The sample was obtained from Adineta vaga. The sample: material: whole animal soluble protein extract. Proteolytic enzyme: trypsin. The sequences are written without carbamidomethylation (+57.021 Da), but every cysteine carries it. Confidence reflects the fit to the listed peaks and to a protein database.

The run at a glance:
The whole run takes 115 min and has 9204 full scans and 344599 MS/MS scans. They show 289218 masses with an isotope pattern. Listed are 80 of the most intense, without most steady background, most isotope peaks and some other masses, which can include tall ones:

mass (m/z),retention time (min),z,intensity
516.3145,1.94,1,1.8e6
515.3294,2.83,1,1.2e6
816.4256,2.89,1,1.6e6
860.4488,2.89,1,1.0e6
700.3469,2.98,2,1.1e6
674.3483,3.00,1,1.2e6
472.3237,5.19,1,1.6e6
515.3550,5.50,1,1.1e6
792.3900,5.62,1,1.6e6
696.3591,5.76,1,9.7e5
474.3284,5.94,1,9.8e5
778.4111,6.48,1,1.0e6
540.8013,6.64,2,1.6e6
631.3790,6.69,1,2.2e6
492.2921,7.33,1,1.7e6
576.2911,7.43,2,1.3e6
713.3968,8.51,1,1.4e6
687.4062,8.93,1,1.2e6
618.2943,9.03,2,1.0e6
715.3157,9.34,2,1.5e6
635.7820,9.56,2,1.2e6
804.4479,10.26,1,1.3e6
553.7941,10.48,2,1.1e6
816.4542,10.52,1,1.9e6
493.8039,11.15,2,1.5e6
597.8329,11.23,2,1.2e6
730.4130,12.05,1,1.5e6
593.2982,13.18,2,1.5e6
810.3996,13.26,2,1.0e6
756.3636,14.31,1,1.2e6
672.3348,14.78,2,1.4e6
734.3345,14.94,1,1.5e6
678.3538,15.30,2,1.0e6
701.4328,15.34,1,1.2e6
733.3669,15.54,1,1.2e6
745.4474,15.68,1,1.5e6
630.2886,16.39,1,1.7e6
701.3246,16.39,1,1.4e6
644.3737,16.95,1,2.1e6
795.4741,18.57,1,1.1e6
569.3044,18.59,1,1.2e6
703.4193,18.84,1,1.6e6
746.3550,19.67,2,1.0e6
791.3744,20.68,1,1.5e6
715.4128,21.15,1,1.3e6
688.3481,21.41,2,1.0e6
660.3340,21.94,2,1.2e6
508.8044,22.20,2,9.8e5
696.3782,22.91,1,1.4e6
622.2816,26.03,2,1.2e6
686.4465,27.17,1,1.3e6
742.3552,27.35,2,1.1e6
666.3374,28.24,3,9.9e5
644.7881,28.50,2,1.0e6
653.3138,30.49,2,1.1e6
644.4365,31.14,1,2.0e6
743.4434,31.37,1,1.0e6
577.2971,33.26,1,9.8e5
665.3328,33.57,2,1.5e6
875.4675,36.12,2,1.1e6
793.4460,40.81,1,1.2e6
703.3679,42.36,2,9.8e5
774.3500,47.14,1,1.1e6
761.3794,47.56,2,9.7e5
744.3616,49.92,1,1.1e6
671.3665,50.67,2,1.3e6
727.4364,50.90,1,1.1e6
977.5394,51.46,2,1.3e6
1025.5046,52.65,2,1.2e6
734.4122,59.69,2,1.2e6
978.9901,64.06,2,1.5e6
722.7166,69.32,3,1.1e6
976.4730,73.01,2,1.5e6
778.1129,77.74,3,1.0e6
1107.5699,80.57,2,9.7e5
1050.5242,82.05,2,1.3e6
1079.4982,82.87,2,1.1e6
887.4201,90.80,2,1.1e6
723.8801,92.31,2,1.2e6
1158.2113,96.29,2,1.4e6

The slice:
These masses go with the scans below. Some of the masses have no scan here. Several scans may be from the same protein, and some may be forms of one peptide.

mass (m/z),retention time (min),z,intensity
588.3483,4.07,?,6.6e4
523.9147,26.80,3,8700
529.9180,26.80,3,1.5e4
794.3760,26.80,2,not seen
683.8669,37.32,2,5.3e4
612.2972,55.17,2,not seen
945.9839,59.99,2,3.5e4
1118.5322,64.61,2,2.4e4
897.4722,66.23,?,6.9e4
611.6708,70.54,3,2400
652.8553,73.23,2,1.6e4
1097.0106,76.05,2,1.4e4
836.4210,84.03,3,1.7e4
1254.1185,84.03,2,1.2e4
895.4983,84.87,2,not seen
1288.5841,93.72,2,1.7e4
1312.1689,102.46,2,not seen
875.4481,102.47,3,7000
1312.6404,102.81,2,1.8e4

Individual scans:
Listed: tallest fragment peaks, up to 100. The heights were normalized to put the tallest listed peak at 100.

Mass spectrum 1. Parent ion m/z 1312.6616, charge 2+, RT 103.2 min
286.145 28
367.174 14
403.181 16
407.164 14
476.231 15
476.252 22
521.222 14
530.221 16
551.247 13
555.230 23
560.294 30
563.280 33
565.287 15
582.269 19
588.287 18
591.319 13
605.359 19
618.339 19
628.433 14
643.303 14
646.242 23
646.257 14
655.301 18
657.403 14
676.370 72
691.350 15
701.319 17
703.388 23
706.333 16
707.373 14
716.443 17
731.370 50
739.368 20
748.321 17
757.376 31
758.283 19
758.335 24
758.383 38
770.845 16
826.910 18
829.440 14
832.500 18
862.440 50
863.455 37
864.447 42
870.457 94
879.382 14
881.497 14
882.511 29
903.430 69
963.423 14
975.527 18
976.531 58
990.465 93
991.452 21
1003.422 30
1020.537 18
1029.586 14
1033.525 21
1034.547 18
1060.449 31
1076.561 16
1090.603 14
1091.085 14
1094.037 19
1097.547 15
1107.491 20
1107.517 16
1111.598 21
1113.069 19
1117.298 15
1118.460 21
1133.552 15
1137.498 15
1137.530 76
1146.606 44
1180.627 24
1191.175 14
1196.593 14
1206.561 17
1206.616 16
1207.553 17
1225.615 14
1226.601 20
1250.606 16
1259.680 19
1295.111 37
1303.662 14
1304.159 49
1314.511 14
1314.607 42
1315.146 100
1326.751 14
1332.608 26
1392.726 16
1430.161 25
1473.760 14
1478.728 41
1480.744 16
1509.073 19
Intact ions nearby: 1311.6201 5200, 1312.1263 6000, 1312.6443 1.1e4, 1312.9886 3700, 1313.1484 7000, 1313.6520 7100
Leading candidate: DIVDSGGLLYLLDIFSN[+0.9840]GQNSNLR 45%; or DIVDSGGLLYLLDIFSNGQN[+0.9840]SNLR 20%; or DIVDSGGLLYLLDIFSNGQ[+0.9840]NSNLR 10%
Source protein: J domain-containing protein (JYZ213_LOCUS19777, A0A814LYG7, Adineta steineri), if the peptide is right
Peak identities (best match):
mz,ion
731.370,y6
739.368,b8-H2O
757.376,b8
870.457,b9
903.430,y8
990.465,y9
1033.525,b10
1137.530,y10
1146.606,b11
1250.606,y11
1259.680,b12
1303.662,precursor-H2O^2
1304.159,precursor-NH3^2
1478.728,y13

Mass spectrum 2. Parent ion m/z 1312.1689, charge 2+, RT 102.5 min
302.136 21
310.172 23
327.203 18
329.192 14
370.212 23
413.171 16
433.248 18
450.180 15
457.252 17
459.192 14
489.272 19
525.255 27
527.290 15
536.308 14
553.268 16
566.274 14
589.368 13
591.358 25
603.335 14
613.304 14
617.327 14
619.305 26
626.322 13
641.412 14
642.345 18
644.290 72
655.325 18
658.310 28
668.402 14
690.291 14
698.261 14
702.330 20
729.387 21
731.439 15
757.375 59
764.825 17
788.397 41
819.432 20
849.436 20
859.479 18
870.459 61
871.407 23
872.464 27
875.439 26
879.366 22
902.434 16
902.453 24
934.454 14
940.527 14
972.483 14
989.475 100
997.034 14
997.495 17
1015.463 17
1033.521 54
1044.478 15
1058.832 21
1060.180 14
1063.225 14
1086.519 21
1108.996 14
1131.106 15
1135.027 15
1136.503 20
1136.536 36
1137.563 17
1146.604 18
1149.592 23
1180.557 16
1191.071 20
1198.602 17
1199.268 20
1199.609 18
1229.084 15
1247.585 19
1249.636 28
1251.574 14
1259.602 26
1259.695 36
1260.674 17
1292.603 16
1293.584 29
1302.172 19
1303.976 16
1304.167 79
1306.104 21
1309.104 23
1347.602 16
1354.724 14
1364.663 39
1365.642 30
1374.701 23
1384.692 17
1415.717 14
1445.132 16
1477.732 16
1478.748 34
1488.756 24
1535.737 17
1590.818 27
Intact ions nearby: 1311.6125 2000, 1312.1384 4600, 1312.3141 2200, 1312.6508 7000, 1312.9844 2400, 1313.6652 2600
Leading candidate: DIVDSGGLLYLLDIFSNGQNSNLR 99%
Source protein: J domain-containing protein (JYZ213_LOCUS19777, A0A814LYG7, Adineta steineri)
Peak identities:
mz,ion
302.136,internal VDS
310.172,b3-H2O
489.272,y4
644.290,b7
757.375,b8
788.397,y7
870.459,b9
902.453,y8
989.475,y9
1033.521,b10
1136.536,y10
1146.604,b11
1249.636,y11
1259.695,b12
1364.663,y12
1374.701,b13
1477.732,y13
1590.818,y14

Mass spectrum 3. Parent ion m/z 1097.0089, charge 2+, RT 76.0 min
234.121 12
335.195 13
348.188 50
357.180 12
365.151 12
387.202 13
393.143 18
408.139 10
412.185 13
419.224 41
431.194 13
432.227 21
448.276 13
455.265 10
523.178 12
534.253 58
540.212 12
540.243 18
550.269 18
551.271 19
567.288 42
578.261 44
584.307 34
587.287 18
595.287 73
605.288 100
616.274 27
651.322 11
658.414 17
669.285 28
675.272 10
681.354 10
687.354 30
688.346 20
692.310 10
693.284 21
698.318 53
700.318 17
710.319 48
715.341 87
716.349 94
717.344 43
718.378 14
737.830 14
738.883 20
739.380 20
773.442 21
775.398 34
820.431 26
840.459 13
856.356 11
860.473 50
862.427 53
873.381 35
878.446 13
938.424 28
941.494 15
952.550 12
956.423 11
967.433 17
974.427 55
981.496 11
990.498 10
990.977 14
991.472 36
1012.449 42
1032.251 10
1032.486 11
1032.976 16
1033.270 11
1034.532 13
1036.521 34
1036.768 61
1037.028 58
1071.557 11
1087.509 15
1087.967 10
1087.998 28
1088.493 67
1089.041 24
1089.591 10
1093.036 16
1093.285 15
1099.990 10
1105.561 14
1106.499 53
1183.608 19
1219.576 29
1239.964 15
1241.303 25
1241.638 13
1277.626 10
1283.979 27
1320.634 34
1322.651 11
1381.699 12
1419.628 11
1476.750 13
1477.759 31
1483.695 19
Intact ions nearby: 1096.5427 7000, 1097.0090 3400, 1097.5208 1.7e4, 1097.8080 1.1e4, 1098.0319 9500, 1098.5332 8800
Leading candidate: GLFNYDYTLDESGIADASNK 99%
Source protein: J domain-containing protein (JYZ213_LOCUS19777, A0A814LYG7, Adineta steineri)
Peak identities:
mz,ion
348.188,y3
357.180,internal GIAD
393.143,internal NYD
419.224,y4
432.227,b4
534.253,y5
540.212,internal FNYD
578.261,b5-NH3
587.287,y6-H2O
595.287,b5
605.288,y6
692.310,b6-H2O
693.284,b6-NH3
710.319,b6
718.378,y7
775.398,y8
856.356,b7-NH3
862.427,y9
873.381,b7
938.424,y17^2
956.423,b8-H2O
974.427,b8
991.472,y10
1087.509,b9
1087.998,precursor-H2O^2
1088.493,precursor-NH3^2
1106.499,y11
1219.576,y12
1320.634,y13
1483.695,y14

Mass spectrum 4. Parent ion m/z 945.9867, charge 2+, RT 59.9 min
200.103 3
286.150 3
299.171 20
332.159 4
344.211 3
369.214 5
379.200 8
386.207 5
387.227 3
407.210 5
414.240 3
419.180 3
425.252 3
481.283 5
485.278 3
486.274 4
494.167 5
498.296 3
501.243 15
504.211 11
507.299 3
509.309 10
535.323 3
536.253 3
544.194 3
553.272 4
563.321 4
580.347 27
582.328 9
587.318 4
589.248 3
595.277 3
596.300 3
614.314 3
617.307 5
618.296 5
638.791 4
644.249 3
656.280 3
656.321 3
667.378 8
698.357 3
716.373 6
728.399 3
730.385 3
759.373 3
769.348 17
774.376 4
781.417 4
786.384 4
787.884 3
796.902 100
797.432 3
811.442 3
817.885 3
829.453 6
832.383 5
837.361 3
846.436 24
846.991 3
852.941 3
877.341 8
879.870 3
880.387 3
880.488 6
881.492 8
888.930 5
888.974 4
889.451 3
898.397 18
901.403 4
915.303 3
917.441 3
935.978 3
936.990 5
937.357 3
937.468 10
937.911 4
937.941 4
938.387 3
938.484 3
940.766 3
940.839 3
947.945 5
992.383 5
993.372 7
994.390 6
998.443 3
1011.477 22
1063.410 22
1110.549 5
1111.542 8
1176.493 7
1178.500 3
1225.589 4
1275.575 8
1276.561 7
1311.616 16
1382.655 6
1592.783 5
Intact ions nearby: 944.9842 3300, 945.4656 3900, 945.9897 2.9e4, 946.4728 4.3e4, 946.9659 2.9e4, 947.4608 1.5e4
Leading candidate: AQVPLASNVLESSSTMTR 50%; or AQVPLASNVIESSSTMTR 50%
Source protein: J domain-containing protein (JYZ213_LOCUS19777, A0A814LYG7, Adineta steineri)
Peak identities (best match):
mz,ion
200.103,b2
299.171,b3
369.214,internal PLAS
379.200,b4-NH3
407.210,y3
509.309,b5
563.321,b6-NH3
580.347,b6
582.328,internal PLASNV
595.277,y5
656.321,y12^2
667.378,b7
769.348,y7
781.417,b8
787.884,y15-H2O^2
796.902,y15^2
846.436,y16^2
880.387,y8-H2O
880.488,b9
898.397,y8
936.990,precursor-H2O^2
937.468,precursor-NH3^2
1011.477,y9
1110.549,y10
1311.616,y12
1382.655,y13
1592.783,y15
Likely co-fragmented peptide: ETICIVLADDTCPNDR/2 at m/z 946.43, with y4 501.243, b4 504.211, b7 829.453, y7 877.341, y9 1063.410, y10 1176.493

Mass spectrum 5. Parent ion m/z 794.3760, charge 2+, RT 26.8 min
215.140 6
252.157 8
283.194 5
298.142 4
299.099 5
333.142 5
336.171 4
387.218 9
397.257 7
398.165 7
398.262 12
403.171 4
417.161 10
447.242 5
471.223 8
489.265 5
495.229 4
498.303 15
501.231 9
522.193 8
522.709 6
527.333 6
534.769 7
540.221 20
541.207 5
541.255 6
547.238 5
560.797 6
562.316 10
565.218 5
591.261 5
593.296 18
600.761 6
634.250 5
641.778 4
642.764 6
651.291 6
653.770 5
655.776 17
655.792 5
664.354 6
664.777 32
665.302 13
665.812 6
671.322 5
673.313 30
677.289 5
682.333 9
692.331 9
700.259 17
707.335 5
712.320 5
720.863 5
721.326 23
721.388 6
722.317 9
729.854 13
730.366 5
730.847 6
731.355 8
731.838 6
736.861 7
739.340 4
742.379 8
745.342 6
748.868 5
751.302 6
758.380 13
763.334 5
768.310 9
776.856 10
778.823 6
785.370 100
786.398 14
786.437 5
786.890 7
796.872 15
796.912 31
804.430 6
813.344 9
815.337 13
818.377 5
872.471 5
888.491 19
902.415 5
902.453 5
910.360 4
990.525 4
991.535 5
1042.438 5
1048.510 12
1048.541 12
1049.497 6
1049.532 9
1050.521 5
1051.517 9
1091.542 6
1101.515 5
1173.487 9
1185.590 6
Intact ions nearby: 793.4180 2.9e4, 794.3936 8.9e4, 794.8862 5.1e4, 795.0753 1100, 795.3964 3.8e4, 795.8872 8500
Leading candidate: ELCHCLNYTHLK 99%
Source protein: J domain-containing protein (JYZ213_LOCUS19777, A0A814LYG7, Adineta steineri)
Peak identities:
mz,ion
215.140,a2
397.257,y3
398.165,b6-H2O^2
403.171,b3
498.303,y4
540.221,b4
593.296,y9^2
655.776,b10-H2O^2
664.777,b10^2
673.313,y10^2
700.259,b5
712.320,b11-H2O^2
721.326,b11^2
729.854,y11^2
758.380,y6-NH3
785.370,precursor-H2O^2
813.344,b6
888.491,y7
910.360,b7-NH3
1048.510,y8
1173.487,b9-H2O
1185.590,y9

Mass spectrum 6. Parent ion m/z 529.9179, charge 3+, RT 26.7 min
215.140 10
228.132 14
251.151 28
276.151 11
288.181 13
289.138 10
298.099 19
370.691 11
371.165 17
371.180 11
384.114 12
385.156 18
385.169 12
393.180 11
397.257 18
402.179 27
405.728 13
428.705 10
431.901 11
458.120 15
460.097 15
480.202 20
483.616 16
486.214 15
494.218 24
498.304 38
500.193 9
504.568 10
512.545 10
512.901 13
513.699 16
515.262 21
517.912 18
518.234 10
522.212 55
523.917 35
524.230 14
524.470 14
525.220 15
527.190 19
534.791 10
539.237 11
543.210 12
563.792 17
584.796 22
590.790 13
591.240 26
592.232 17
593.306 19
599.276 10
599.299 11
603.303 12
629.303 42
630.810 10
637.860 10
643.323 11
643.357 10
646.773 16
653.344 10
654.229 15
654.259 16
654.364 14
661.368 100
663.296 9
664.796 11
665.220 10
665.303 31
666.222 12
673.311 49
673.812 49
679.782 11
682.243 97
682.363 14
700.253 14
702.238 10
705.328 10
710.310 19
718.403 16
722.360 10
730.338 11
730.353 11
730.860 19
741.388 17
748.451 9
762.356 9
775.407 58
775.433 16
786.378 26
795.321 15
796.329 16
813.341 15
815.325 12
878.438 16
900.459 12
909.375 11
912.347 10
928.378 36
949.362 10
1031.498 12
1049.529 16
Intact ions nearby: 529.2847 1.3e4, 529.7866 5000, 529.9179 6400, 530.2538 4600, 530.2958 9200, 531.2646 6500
Same neutral mass as scan 5, in a different charge state and at about the same time. Recurring here: that scan's b5, b6, y3, y4 and y10^2.
Leading candidate: ELCHCLNYTHLK 99%
Source protein: J domain-containing protein (JYZ213_LOCUS19777, A0A814LYG7, Adineta steineri)
Peak identities:
mz,ion
215.140,a2
385.156,b3-H2O
397.257,y3
402.179,internal YTH
498.304,y4
515.262,internal YTHL
522.212,b4-H2O
523.917,precursor-H2O^3
643.357,y5-H2O
661.368,y5
664.796,y10-NH3^2
673.311,y10^2
673.812,y10^2 isotope
682.243,b5-H2O
700.253,b5
775.407,y6
813.341,b6
909.375,b7-H2O
1031.498,y8-NH3

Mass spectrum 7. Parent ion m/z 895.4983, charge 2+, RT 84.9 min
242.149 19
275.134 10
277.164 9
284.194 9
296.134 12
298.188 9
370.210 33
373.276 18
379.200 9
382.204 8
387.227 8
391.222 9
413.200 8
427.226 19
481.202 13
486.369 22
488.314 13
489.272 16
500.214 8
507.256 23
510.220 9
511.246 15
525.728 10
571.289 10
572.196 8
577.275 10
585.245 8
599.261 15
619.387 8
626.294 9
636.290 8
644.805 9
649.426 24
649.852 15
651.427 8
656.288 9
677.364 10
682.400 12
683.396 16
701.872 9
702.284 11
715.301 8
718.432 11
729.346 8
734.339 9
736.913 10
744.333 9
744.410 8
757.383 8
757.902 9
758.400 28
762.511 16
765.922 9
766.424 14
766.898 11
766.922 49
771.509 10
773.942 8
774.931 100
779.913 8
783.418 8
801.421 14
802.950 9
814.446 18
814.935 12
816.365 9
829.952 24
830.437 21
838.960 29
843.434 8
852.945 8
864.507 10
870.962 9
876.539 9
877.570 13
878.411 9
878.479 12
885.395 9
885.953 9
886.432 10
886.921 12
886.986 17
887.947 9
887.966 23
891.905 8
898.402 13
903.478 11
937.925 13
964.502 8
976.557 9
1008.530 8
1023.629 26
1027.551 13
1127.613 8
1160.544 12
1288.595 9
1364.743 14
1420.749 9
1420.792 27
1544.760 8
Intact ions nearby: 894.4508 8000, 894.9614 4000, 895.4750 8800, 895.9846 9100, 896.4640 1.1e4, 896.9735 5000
Leading candidate: IQQGPNEFNIYLLLK 99%
Source protein: J domain-containing protein (JYZ213_LOCUS19777, A0A814LYG7, Adineta steineri)
Peak identities:
mz,ion
242.149,b2
370.210,b3
373.276,y3
427.226,b4
486.369,y4
507.256,b5-NH3
649.426,y5
762.511,y6
765.922,y13-H2O^2
766.424,y13-NH3^2
774.931,y13^2
829.952,y14-H2O^2
830.437,y14-NH3^2
838.960,y14^2
876.539,y7
886.986,precursor-NH3^2
1023.629,y8
1420.792,y12

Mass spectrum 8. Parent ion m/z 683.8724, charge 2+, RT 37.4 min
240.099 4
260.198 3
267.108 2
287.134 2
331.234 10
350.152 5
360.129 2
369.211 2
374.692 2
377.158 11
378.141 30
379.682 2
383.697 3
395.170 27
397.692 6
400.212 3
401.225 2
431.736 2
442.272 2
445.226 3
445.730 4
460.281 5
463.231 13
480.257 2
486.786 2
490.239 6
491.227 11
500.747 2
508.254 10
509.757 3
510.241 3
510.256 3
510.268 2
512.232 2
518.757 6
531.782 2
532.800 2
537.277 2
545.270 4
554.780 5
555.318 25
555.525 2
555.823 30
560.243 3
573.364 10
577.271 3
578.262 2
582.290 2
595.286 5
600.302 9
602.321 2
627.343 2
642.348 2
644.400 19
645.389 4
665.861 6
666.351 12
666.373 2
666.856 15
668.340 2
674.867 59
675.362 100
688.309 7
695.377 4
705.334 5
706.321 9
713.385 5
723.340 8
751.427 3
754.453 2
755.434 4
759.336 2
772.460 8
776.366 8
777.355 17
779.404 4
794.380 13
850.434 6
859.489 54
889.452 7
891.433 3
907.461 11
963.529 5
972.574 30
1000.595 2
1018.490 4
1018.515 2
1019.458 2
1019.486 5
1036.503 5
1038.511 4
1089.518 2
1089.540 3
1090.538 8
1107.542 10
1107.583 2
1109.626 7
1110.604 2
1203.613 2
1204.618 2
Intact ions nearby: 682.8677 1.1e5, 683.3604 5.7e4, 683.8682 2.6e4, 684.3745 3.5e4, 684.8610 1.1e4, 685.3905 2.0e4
Leading candidate: QEHISQALEALK 99%
Source protein: J domain-containing protein (JYZ213_LOCUS19777, A0A814LYG7, Adineta steineri)
Peak identities:
mz,ion
240.099,b2-H2O
260.198,y2
267.108,internal EH
287.134,internal SQA
331.234,y3
377.158,b3-H2O
378.141,b3-NH3
395.170,b3
397.692,b7^2
442.272,y4-H2O
445.226,b8-H2O^2
445.730,b8-NH3^2
460.281,y4
480.257,a4
486.786,y9^2
490.239,b4-H2O
491.227,b4-NH3
508.254,b4
509.757,b9-H2O^2
510.241,b9-NH3^2
510.256,b9-H2O^2 isotope
518.757,b9^2
545.270,b10-H2O^2
555.318,y10^2
555.823,y10^2 isotope
573.364,y5
577.271,b5-H2O
578.262,b5-NH3
595.286,b5
644.400,y6
674.867,precursor-H2O^2
675.362,precursor-NH3^2
705.334,b6-H2O
706.321,b6-NH3
723.340,b6
754.453,y7-H2O
755.434,y7-NH3
772.460,y7
776.366,b7-H2O
777.355,b7-NH3
794.380,b7
859.489,y8
889.452,b8-H2O
907.461,b8
972.574,y9
1018.490,b9-H2O
1019.486,b9-NH3
1036.503,b9
1089.540,b10-H2O
1107.542,b10
1109.626,y10
1203.613,b11-NH3
1204.618,b11-NH3 isotope

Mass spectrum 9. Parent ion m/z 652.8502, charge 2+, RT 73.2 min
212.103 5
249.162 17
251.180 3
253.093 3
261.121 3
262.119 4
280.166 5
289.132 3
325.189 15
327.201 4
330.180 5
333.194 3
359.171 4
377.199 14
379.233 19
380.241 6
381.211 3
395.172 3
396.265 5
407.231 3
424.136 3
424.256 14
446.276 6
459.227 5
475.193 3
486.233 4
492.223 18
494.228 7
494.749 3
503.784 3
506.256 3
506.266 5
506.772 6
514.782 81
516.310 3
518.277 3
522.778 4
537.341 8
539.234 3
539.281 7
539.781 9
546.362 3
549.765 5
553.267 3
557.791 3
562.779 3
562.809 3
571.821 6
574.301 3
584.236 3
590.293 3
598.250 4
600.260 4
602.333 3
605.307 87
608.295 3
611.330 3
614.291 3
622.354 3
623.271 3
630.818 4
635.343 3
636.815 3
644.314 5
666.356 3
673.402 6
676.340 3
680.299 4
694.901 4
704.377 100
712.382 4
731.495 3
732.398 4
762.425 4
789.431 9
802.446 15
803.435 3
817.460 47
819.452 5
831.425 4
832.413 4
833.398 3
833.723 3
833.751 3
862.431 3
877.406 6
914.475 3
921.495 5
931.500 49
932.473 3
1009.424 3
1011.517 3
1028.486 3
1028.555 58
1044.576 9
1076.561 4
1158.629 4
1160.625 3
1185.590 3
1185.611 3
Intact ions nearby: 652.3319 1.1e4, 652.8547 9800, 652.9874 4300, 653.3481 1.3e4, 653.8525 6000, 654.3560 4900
Leading candidate: YLPNLVIDAMR 90%
Source protein: J domain-containing protein (JYZ213_LOCUS19777, A0A814LYG7, Adineta steineri)
Peak identities:
mz,ion
212.103,internal PN
249.162,a2
289.132,y2-NH3
325.189,internal LPN
327.201,internal NLV
377.199,y3
424.256,internal PNLV
475.193,y4-NH3
492.223,y4
506.266,y9-NH3^2
506.772,y9-NH3^2 isotope
514.782,y9^2
537.341,internal PNLVI
562.809,y10-NH3^2
605.307,y5
704.377,y6
817.460,y7
914.475,y8-NH3
931.500,y8
1028.555,y9

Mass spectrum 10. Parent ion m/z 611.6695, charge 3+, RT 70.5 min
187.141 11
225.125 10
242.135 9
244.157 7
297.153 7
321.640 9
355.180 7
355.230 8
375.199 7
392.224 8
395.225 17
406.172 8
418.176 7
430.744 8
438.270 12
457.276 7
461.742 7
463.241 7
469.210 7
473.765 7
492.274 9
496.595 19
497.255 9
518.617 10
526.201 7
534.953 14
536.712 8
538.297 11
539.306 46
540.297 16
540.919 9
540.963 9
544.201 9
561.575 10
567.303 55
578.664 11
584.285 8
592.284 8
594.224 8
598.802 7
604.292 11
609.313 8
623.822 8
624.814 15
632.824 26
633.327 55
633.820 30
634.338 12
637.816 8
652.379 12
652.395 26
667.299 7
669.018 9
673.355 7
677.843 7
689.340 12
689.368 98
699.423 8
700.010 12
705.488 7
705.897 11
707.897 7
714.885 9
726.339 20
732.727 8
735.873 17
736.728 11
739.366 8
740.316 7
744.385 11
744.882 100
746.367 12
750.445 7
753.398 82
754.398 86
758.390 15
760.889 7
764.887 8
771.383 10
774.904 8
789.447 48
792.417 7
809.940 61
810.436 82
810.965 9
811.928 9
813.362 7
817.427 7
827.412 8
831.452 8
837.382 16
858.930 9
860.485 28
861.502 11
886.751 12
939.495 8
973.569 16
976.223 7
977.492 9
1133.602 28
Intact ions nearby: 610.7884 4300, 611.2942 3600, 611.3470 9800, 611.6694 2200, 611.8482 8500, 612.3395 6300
Leading candidate: TLIQLMCLAHLHINR 99%
Source protein: J domain-containing protein (JYZ213_LOCUS19777, A0A814LYG7, Adineta steineri)
Peak identities:
mz,ion
395.225,y6^2
430.744,y7^2
438.270,b4-H2O
539.306,y4
540.297,y13^3
567.303,y9^2
632.824,y10^2
652.395,y5
689.368,y11^2
744.882,y12-NH3^2
753.398,y12^2
789.447,y6
809.940,y13^2
810.436,y13^2 isotope
860.485,y7
973.569,y8
1133.602,y9

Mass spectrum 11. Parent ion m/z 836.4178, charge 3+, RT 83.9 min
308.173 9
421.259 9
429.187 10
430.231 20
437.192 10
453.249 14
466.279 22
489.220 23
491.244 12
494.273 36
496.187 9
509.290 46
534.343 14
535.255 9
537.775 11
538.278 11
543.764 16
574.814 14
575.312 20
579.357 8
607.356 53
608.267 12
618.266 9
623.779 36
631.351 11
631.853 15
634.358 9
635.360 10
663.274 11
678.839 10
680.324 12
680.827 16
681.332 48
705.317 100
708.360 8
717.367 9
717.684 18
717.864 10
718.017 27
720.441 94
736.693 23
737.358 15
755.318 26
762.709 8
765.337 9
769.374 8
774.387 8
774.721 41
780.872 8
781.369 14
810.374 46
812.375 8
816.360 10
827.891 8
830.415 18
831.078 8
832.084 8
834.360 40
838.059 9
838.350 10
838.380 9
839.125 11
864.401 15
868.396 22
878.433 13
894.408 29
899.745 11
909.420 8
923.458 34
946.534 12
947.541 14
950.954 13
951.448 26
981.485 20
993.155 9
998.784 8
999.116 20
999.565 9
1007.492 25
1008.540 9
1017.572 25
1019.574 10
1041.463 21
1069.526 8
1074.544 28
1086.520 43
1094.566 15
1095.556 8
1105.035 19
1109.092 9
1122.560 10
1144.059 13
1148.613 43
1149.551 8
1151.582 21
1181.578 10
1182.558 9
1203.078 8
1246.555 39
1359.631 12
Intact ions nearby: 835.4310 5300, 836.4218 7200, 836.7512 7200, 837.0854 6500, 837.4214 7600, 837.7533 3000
Leading candidate: SILGHVLPEAMICYLENHGPEK 99%
Source protein: J domain-containing protein (JYZ213_LOCUS19777, A0A814LYG7, Adineta steineri)
Peak identities:
mz,ion
308.173,internal LGH
421.259,internal ILGH
430.231,y4
509.290,b10^2
535.255,y9-NH3^2
543.764,y9^2
574.814,b11^2
579.357,a6
607.356,b6
623.779,y10^2
631.351,b12^2
631.853,b12^2 isotope
680.324,y11^2
680.827,y11^2 isotope
681.332,y6
720.441,b7
810.374,y7
830.415,precursor-H2O^3
894.408,y15^2
923.458,y8
946.534,b9
947.541,b9 isotope
950.954,y16^2
951.448,y16^2 isotope
999.565,b10-H2O
1017.572,b10
1086.520,y9
1148.613,b11
1246.555,y10
1359.631,y11

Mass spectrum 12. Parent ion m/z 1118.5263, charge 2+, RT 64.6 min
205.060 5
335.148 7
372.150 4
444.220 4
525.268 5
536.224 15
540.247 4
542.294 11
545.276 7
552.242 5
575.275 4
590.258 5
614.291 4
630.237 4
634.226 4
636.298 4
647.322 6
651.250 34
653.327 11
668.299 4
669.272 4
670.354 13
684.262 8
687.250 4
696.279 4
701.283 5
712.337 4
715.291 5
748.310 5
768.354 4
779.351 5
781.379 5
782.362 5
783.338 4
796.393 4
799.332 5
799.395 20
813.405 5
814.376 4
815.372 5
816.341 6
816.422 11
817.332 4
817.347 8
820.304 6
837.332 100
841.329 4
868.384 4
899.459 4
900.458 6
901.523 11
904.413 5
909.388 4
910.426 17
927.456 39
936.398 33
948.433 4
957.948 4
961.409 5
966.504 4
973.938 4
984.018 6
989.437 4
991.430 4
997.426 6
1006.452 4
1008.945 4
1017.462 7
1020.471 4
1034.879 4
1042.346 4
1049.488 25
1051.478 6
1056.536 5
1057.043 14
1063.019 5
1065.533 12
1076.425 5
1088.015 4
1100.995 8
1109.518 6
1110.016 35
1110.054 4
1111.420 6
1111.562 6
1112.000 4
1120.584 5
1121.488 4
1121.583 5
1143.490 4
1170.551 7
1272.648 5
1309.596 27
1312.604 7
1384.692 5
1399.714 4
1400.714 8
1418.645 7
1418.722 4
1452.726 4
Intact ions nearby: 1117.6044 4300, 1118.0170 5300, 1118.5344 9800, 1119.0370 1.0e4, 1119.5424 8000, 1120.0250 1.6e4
Leading candidate: LLNSNQEQPYLVWDNSCR 99%
Source protein: J domain-containing protein (JYZ213_LOCUS19777, A0A814LYG7, Adineta steineri)
Peak identities:
mz,ion
335.148,y2
372.150,internal NQE
525.268,b5-NH3
536.224,y4
542.294,b5
634.226,y5-NH3
651.250,y5
653.327,b6-NH3
670.354,b6
781.379,b7-H2O
782.362,b7-NH3
799.395,b7
820.304,y6-NH3
837.332,y6
899.459,a8
910.426,b8-NH3
927.456,b8
936.398,y7
948.433,y15^2
1049.488,y8
1109.518,precursor-H2O^2
1110.016,precursor-NH3^2
1170.551,b10-NH3
1309.596,y10
1399.714,b12

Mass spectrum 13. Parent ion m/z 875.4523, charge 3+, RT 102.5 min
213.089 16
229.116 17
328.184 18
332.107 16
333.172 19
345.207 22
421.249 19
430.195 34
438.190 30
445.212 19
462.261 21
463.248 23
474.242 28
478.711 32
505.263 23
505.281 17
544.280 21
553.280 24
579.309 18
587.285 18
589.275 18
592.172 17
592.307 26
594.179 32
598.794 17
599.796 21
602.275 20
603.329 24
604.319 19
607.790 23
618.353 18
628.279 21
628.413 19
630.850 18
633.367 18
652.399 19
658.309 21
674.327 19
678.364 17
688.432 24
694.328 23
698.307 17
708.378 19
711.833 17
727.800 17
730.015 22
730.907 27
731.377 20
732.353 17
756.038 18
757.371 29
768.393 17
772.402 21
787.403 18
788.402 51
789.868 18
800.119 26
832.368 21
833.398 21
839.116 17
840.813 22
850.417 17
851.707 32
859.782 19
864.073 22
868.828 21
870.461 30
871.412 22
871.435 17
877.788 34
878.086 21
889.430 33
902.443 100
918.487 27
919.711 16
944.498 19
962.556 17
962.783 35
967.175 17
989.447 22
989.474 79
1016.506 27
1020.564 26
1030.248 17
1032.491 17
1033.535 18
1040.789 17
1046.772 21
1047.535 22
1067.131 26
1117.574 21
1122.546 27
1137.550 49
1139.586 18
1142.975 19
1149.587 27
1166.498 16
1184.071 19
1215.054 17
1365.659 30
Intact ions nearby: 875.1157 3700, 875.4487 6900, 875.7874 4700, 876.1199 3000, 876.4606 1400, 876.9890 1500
Leading candidate: DIVDSGGLLYLLDIFSNGQNSNLR via the M+1 peak 90%
Source protein: J domain-containing protein (JYZ213_LOCUS19777, A0A814LYG7, Adineta steineri)
Peak identities:
mz,ion
229.116,b2
328.184,b3
603.329,y5
674.327,y12-NH3^2
731.377,y6
757.371,b8
787.403,y14-NH3^2
788.402,y7
870.461,b9
902.443,y8
989.474,y9
1033.535,b10
1047.535,y19^2
1139.586,y21-H2O^2

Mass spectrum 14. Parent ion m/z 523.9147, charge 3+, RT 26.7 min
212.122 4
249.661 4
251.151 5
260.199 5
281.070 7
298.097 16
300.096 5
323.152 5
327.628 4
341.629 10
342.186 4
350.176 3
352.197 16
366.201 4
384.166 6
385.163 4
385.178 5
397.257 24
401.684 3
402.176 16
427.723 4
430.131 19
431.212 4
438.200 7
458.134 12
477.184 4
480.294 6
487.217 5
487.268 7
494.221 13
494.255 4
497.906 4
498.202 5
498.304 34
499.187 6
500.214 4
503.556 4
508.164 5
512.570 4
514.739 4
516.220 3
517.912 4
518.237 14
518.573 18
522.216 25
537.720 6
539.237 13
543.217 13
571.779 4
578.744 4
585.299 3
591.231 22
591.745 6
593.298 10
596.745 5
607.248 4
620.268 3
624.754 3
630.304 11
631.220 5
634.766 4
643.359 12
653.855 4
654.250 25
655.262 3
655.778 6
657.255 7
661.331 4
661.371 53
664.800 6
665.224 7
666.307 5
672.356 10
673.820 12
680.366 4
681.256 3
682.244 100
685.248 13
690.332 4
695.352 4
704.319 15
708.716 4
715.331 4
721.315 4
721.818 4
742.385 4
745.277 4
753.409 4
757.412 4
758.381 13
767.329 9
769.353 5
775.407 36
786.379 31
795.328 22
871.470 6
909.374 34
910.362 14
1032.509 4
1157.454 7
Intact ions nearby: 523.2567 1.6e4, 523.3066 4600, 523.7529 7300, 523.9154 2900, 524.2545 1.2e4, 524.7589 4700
Compared with scan 6, this peptide measures about 18.01 Da lighter. Shared peaks include scan 6's y3, y4, y5 and y6. Moved by the same mass: scan 6's b5 to 682.244, b6 to 795.328.
Leading candidate: [-18.0106]-ELCHCLNYTHLK 75%
Source protein: J domain-containing protein (JYZ213_LOCUS19777, A0A814LYG7, Adineta steineri), if the peptide is right
Peak identities:
mz,ion
251.151,internal HL
260.199,y2
298.097,internal CH
341.629,b5^2
352.197,internal THL
384.166,internal YTH-H2O
397.257,y3
402.176,internal YTH
480.294,y4-H2O
494.221,a4
498.304,y4
516.220,internal NYTH
517.912,precursor-H2O^3
518.237,precursor-NH3^3
518.573,precursor-NH3^3 isotope
522.216,b4
593.298,y9^2
643.359,y5-H2O
654.250,a5
655.778,b10^2
661.371,y5
664.800,y10-NH3^2
682.244,b5
757.412,y6-H2O
758.381,y6-NH3
775.407,y6
795.328,b6
871.470,y7-NH3
909.374,b7

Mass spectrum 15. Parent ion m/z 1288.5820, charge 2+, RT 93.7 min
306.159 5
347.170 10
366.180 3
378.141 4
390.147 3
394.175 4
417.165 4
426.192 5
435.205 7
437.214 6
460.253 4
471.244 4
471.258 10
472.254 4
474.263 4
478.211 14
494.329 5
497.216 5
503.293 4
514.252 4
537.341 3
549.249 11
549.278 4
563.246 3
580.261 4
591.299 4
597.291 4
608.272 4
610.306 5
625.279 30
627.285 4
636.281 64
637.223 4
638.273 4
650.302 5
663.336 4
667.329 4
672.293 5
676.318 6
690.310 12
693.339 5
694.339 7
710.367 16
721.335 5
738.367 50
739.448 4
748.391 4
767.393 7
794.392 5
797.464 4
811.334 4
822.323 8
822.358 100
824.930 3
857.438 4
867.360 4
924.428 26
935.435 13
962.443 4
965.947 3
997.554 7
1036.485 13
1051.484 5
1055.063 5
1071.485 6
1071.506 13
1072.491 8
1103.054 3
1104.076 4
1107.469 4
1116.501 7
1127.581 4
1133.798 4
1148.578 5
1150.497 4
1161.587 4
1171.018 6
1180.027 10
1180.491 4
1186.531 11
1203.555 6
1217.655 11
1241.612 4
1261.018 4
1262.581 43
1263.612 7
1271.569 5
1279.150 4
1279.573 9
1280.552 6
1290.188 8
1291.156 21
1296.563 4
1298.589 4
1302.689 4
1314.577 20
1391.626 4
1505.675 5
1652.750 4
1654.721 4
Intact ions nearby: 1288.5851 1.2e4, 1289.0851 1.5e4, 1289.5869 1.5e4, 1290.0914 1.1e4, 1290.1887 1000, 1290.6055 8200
Leading candidate: FAQMFLGEFDQPETIWSNEMR 99%
Source protein: J domain-containing protein (JYZ213_LOCUS19777, A0A814LYG7, Adineta steineri)
Peak identities:
mz,ion
306.159,y2
347.170,b3
435.205,y3
478.211,b4
549.249,y4
625.279,b5
636.281,y5
710.367,a6
721.335,b6-NH3
738.367,b6
822.358,y6
924.428,b8
935.435,y7
1036.485,y8
1071.506,b9
1171.018,y19-NH3^2
1186.531,b10
1262.581,y10
1279.573,precursor-H2O^2
1296.563,b11-H2O
1314.577,b11
1505.675,y12
1652.750,y13

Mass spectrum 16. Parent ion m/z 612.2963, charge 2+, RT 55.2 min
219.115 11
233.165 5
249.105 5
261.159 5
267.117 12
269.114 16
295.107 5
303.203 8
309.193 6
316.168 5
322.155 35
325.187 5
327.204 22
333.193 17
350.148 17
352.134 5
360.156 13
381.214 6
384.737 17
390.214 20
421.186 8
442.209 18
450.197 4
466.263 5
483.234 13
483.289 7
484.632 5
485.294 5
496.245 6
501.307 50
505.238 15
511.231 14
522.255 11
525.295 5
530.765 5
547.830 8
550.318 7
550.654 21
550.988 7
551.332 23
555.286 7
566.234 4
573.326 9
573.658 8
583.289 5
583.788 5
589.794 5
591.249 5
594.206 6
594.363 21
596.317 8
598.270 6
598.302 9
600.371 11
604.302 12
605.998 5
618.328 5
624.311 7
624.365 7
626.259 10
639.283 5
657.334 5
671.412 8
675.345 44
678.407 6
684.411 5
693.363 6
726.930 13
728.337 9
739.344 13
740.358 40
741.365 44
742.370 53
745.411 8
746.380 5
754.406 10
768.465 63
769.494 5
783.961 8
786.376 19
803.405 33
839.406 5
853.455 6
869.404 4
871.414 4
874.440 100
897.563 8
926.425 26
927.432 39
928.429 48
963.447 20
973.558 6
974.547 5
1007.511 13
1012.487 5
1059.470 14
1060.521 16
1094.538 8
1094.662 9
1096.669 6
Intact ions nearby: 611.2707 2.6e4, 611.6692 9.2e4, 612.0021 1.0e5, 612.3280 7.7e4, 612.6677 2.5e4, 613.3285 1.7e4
Leading candidate: not identified

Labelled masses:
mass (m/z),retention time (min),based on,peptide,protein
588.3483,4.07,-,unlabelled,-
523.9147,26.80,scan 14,[-18.0106]-ELCHCLNYTHLK (uncertain),"J domain-containing protein (A0A814LYG7), if the peptide is right"
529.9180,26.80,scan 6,ELCHCLNYTHLK,J domain-containing protein (A0A814LYG7)
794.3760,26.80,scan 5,ELCHCLNYTHLK,J domain-containing protein (A0A814LYG7)
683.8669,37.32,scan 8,QEHISQALEALK,J domain-containing protein (A0A814LYG7)
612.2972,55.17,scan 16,unlabelled,-
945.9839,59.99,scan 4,AQVPLASNVLESSSTMTR (I or L uncertain),J domain-containing protein (A0A814LYG7)
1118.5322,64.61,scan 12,LLNSNQEQPYLVWDNSCR,J domain-containing protein (A0A814LYG7)
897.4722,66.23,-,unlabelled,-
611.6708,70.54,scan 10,TLIQLMCLAHLHINR,J domain-containing protein (A0A814LYG7)
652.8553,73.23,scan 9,YLPNLVIDAMR,J domain-containing protein (A0A814LYG7)
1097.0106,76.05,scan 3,GLFNYDYTLDESGIADASNK,J domain-containing protein (A0A814LYG7)
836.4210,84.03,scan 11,SILGHVLPEAMICYLENHGPEK,J domain-containing protein (A0A814LYG7)
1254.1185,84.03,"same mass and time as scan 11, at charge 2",SILGHVLPEAMICYLENHGPEK,J domain-containing protein (A0A814LYG7)
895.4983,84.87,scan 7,IQQGPNEFNIYLLLK,J domain-containing protein (A0A814LYG7)
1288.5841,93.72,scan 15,FAQMFLGEFDQPETIWSNEMR,J domain-containing protein (A0A814LYG7)
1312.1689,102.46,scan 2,DIVDSGGLLYLLDIFSNGQNSNLR,J domain-containing protein (A0A814LYG7)
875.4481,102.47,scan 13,DIVDSGGLLYLLDIFSNGQNSNLR via the M+1 peak,J domain-containing protein (A0A814LYG7)
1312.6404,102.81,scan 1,DIVDSGGLLYLLDIFSN[+0.9840]GQNSNLR (only a guess),"J domain-containing protein (A0A814LYG7), if the peptide is right"

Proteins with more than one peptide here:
- Scans 2, 3, 4, 5, 6, 7, 8, 9, 10, 11, 12, 13 and 15: 11 peptides of J domain-containing protein (JYZ213_LOCUS19777, A0A814LYG7, Adineta steineri). These scans cover residues 1015-1047, 1248-1290, 1448-1462, 1599-1610, 1646-1665, 1714-1731, 1842-1853, 1945-1968 and 1995-2005 of its 2430 residues. Scans 1 and 14 may belong here too.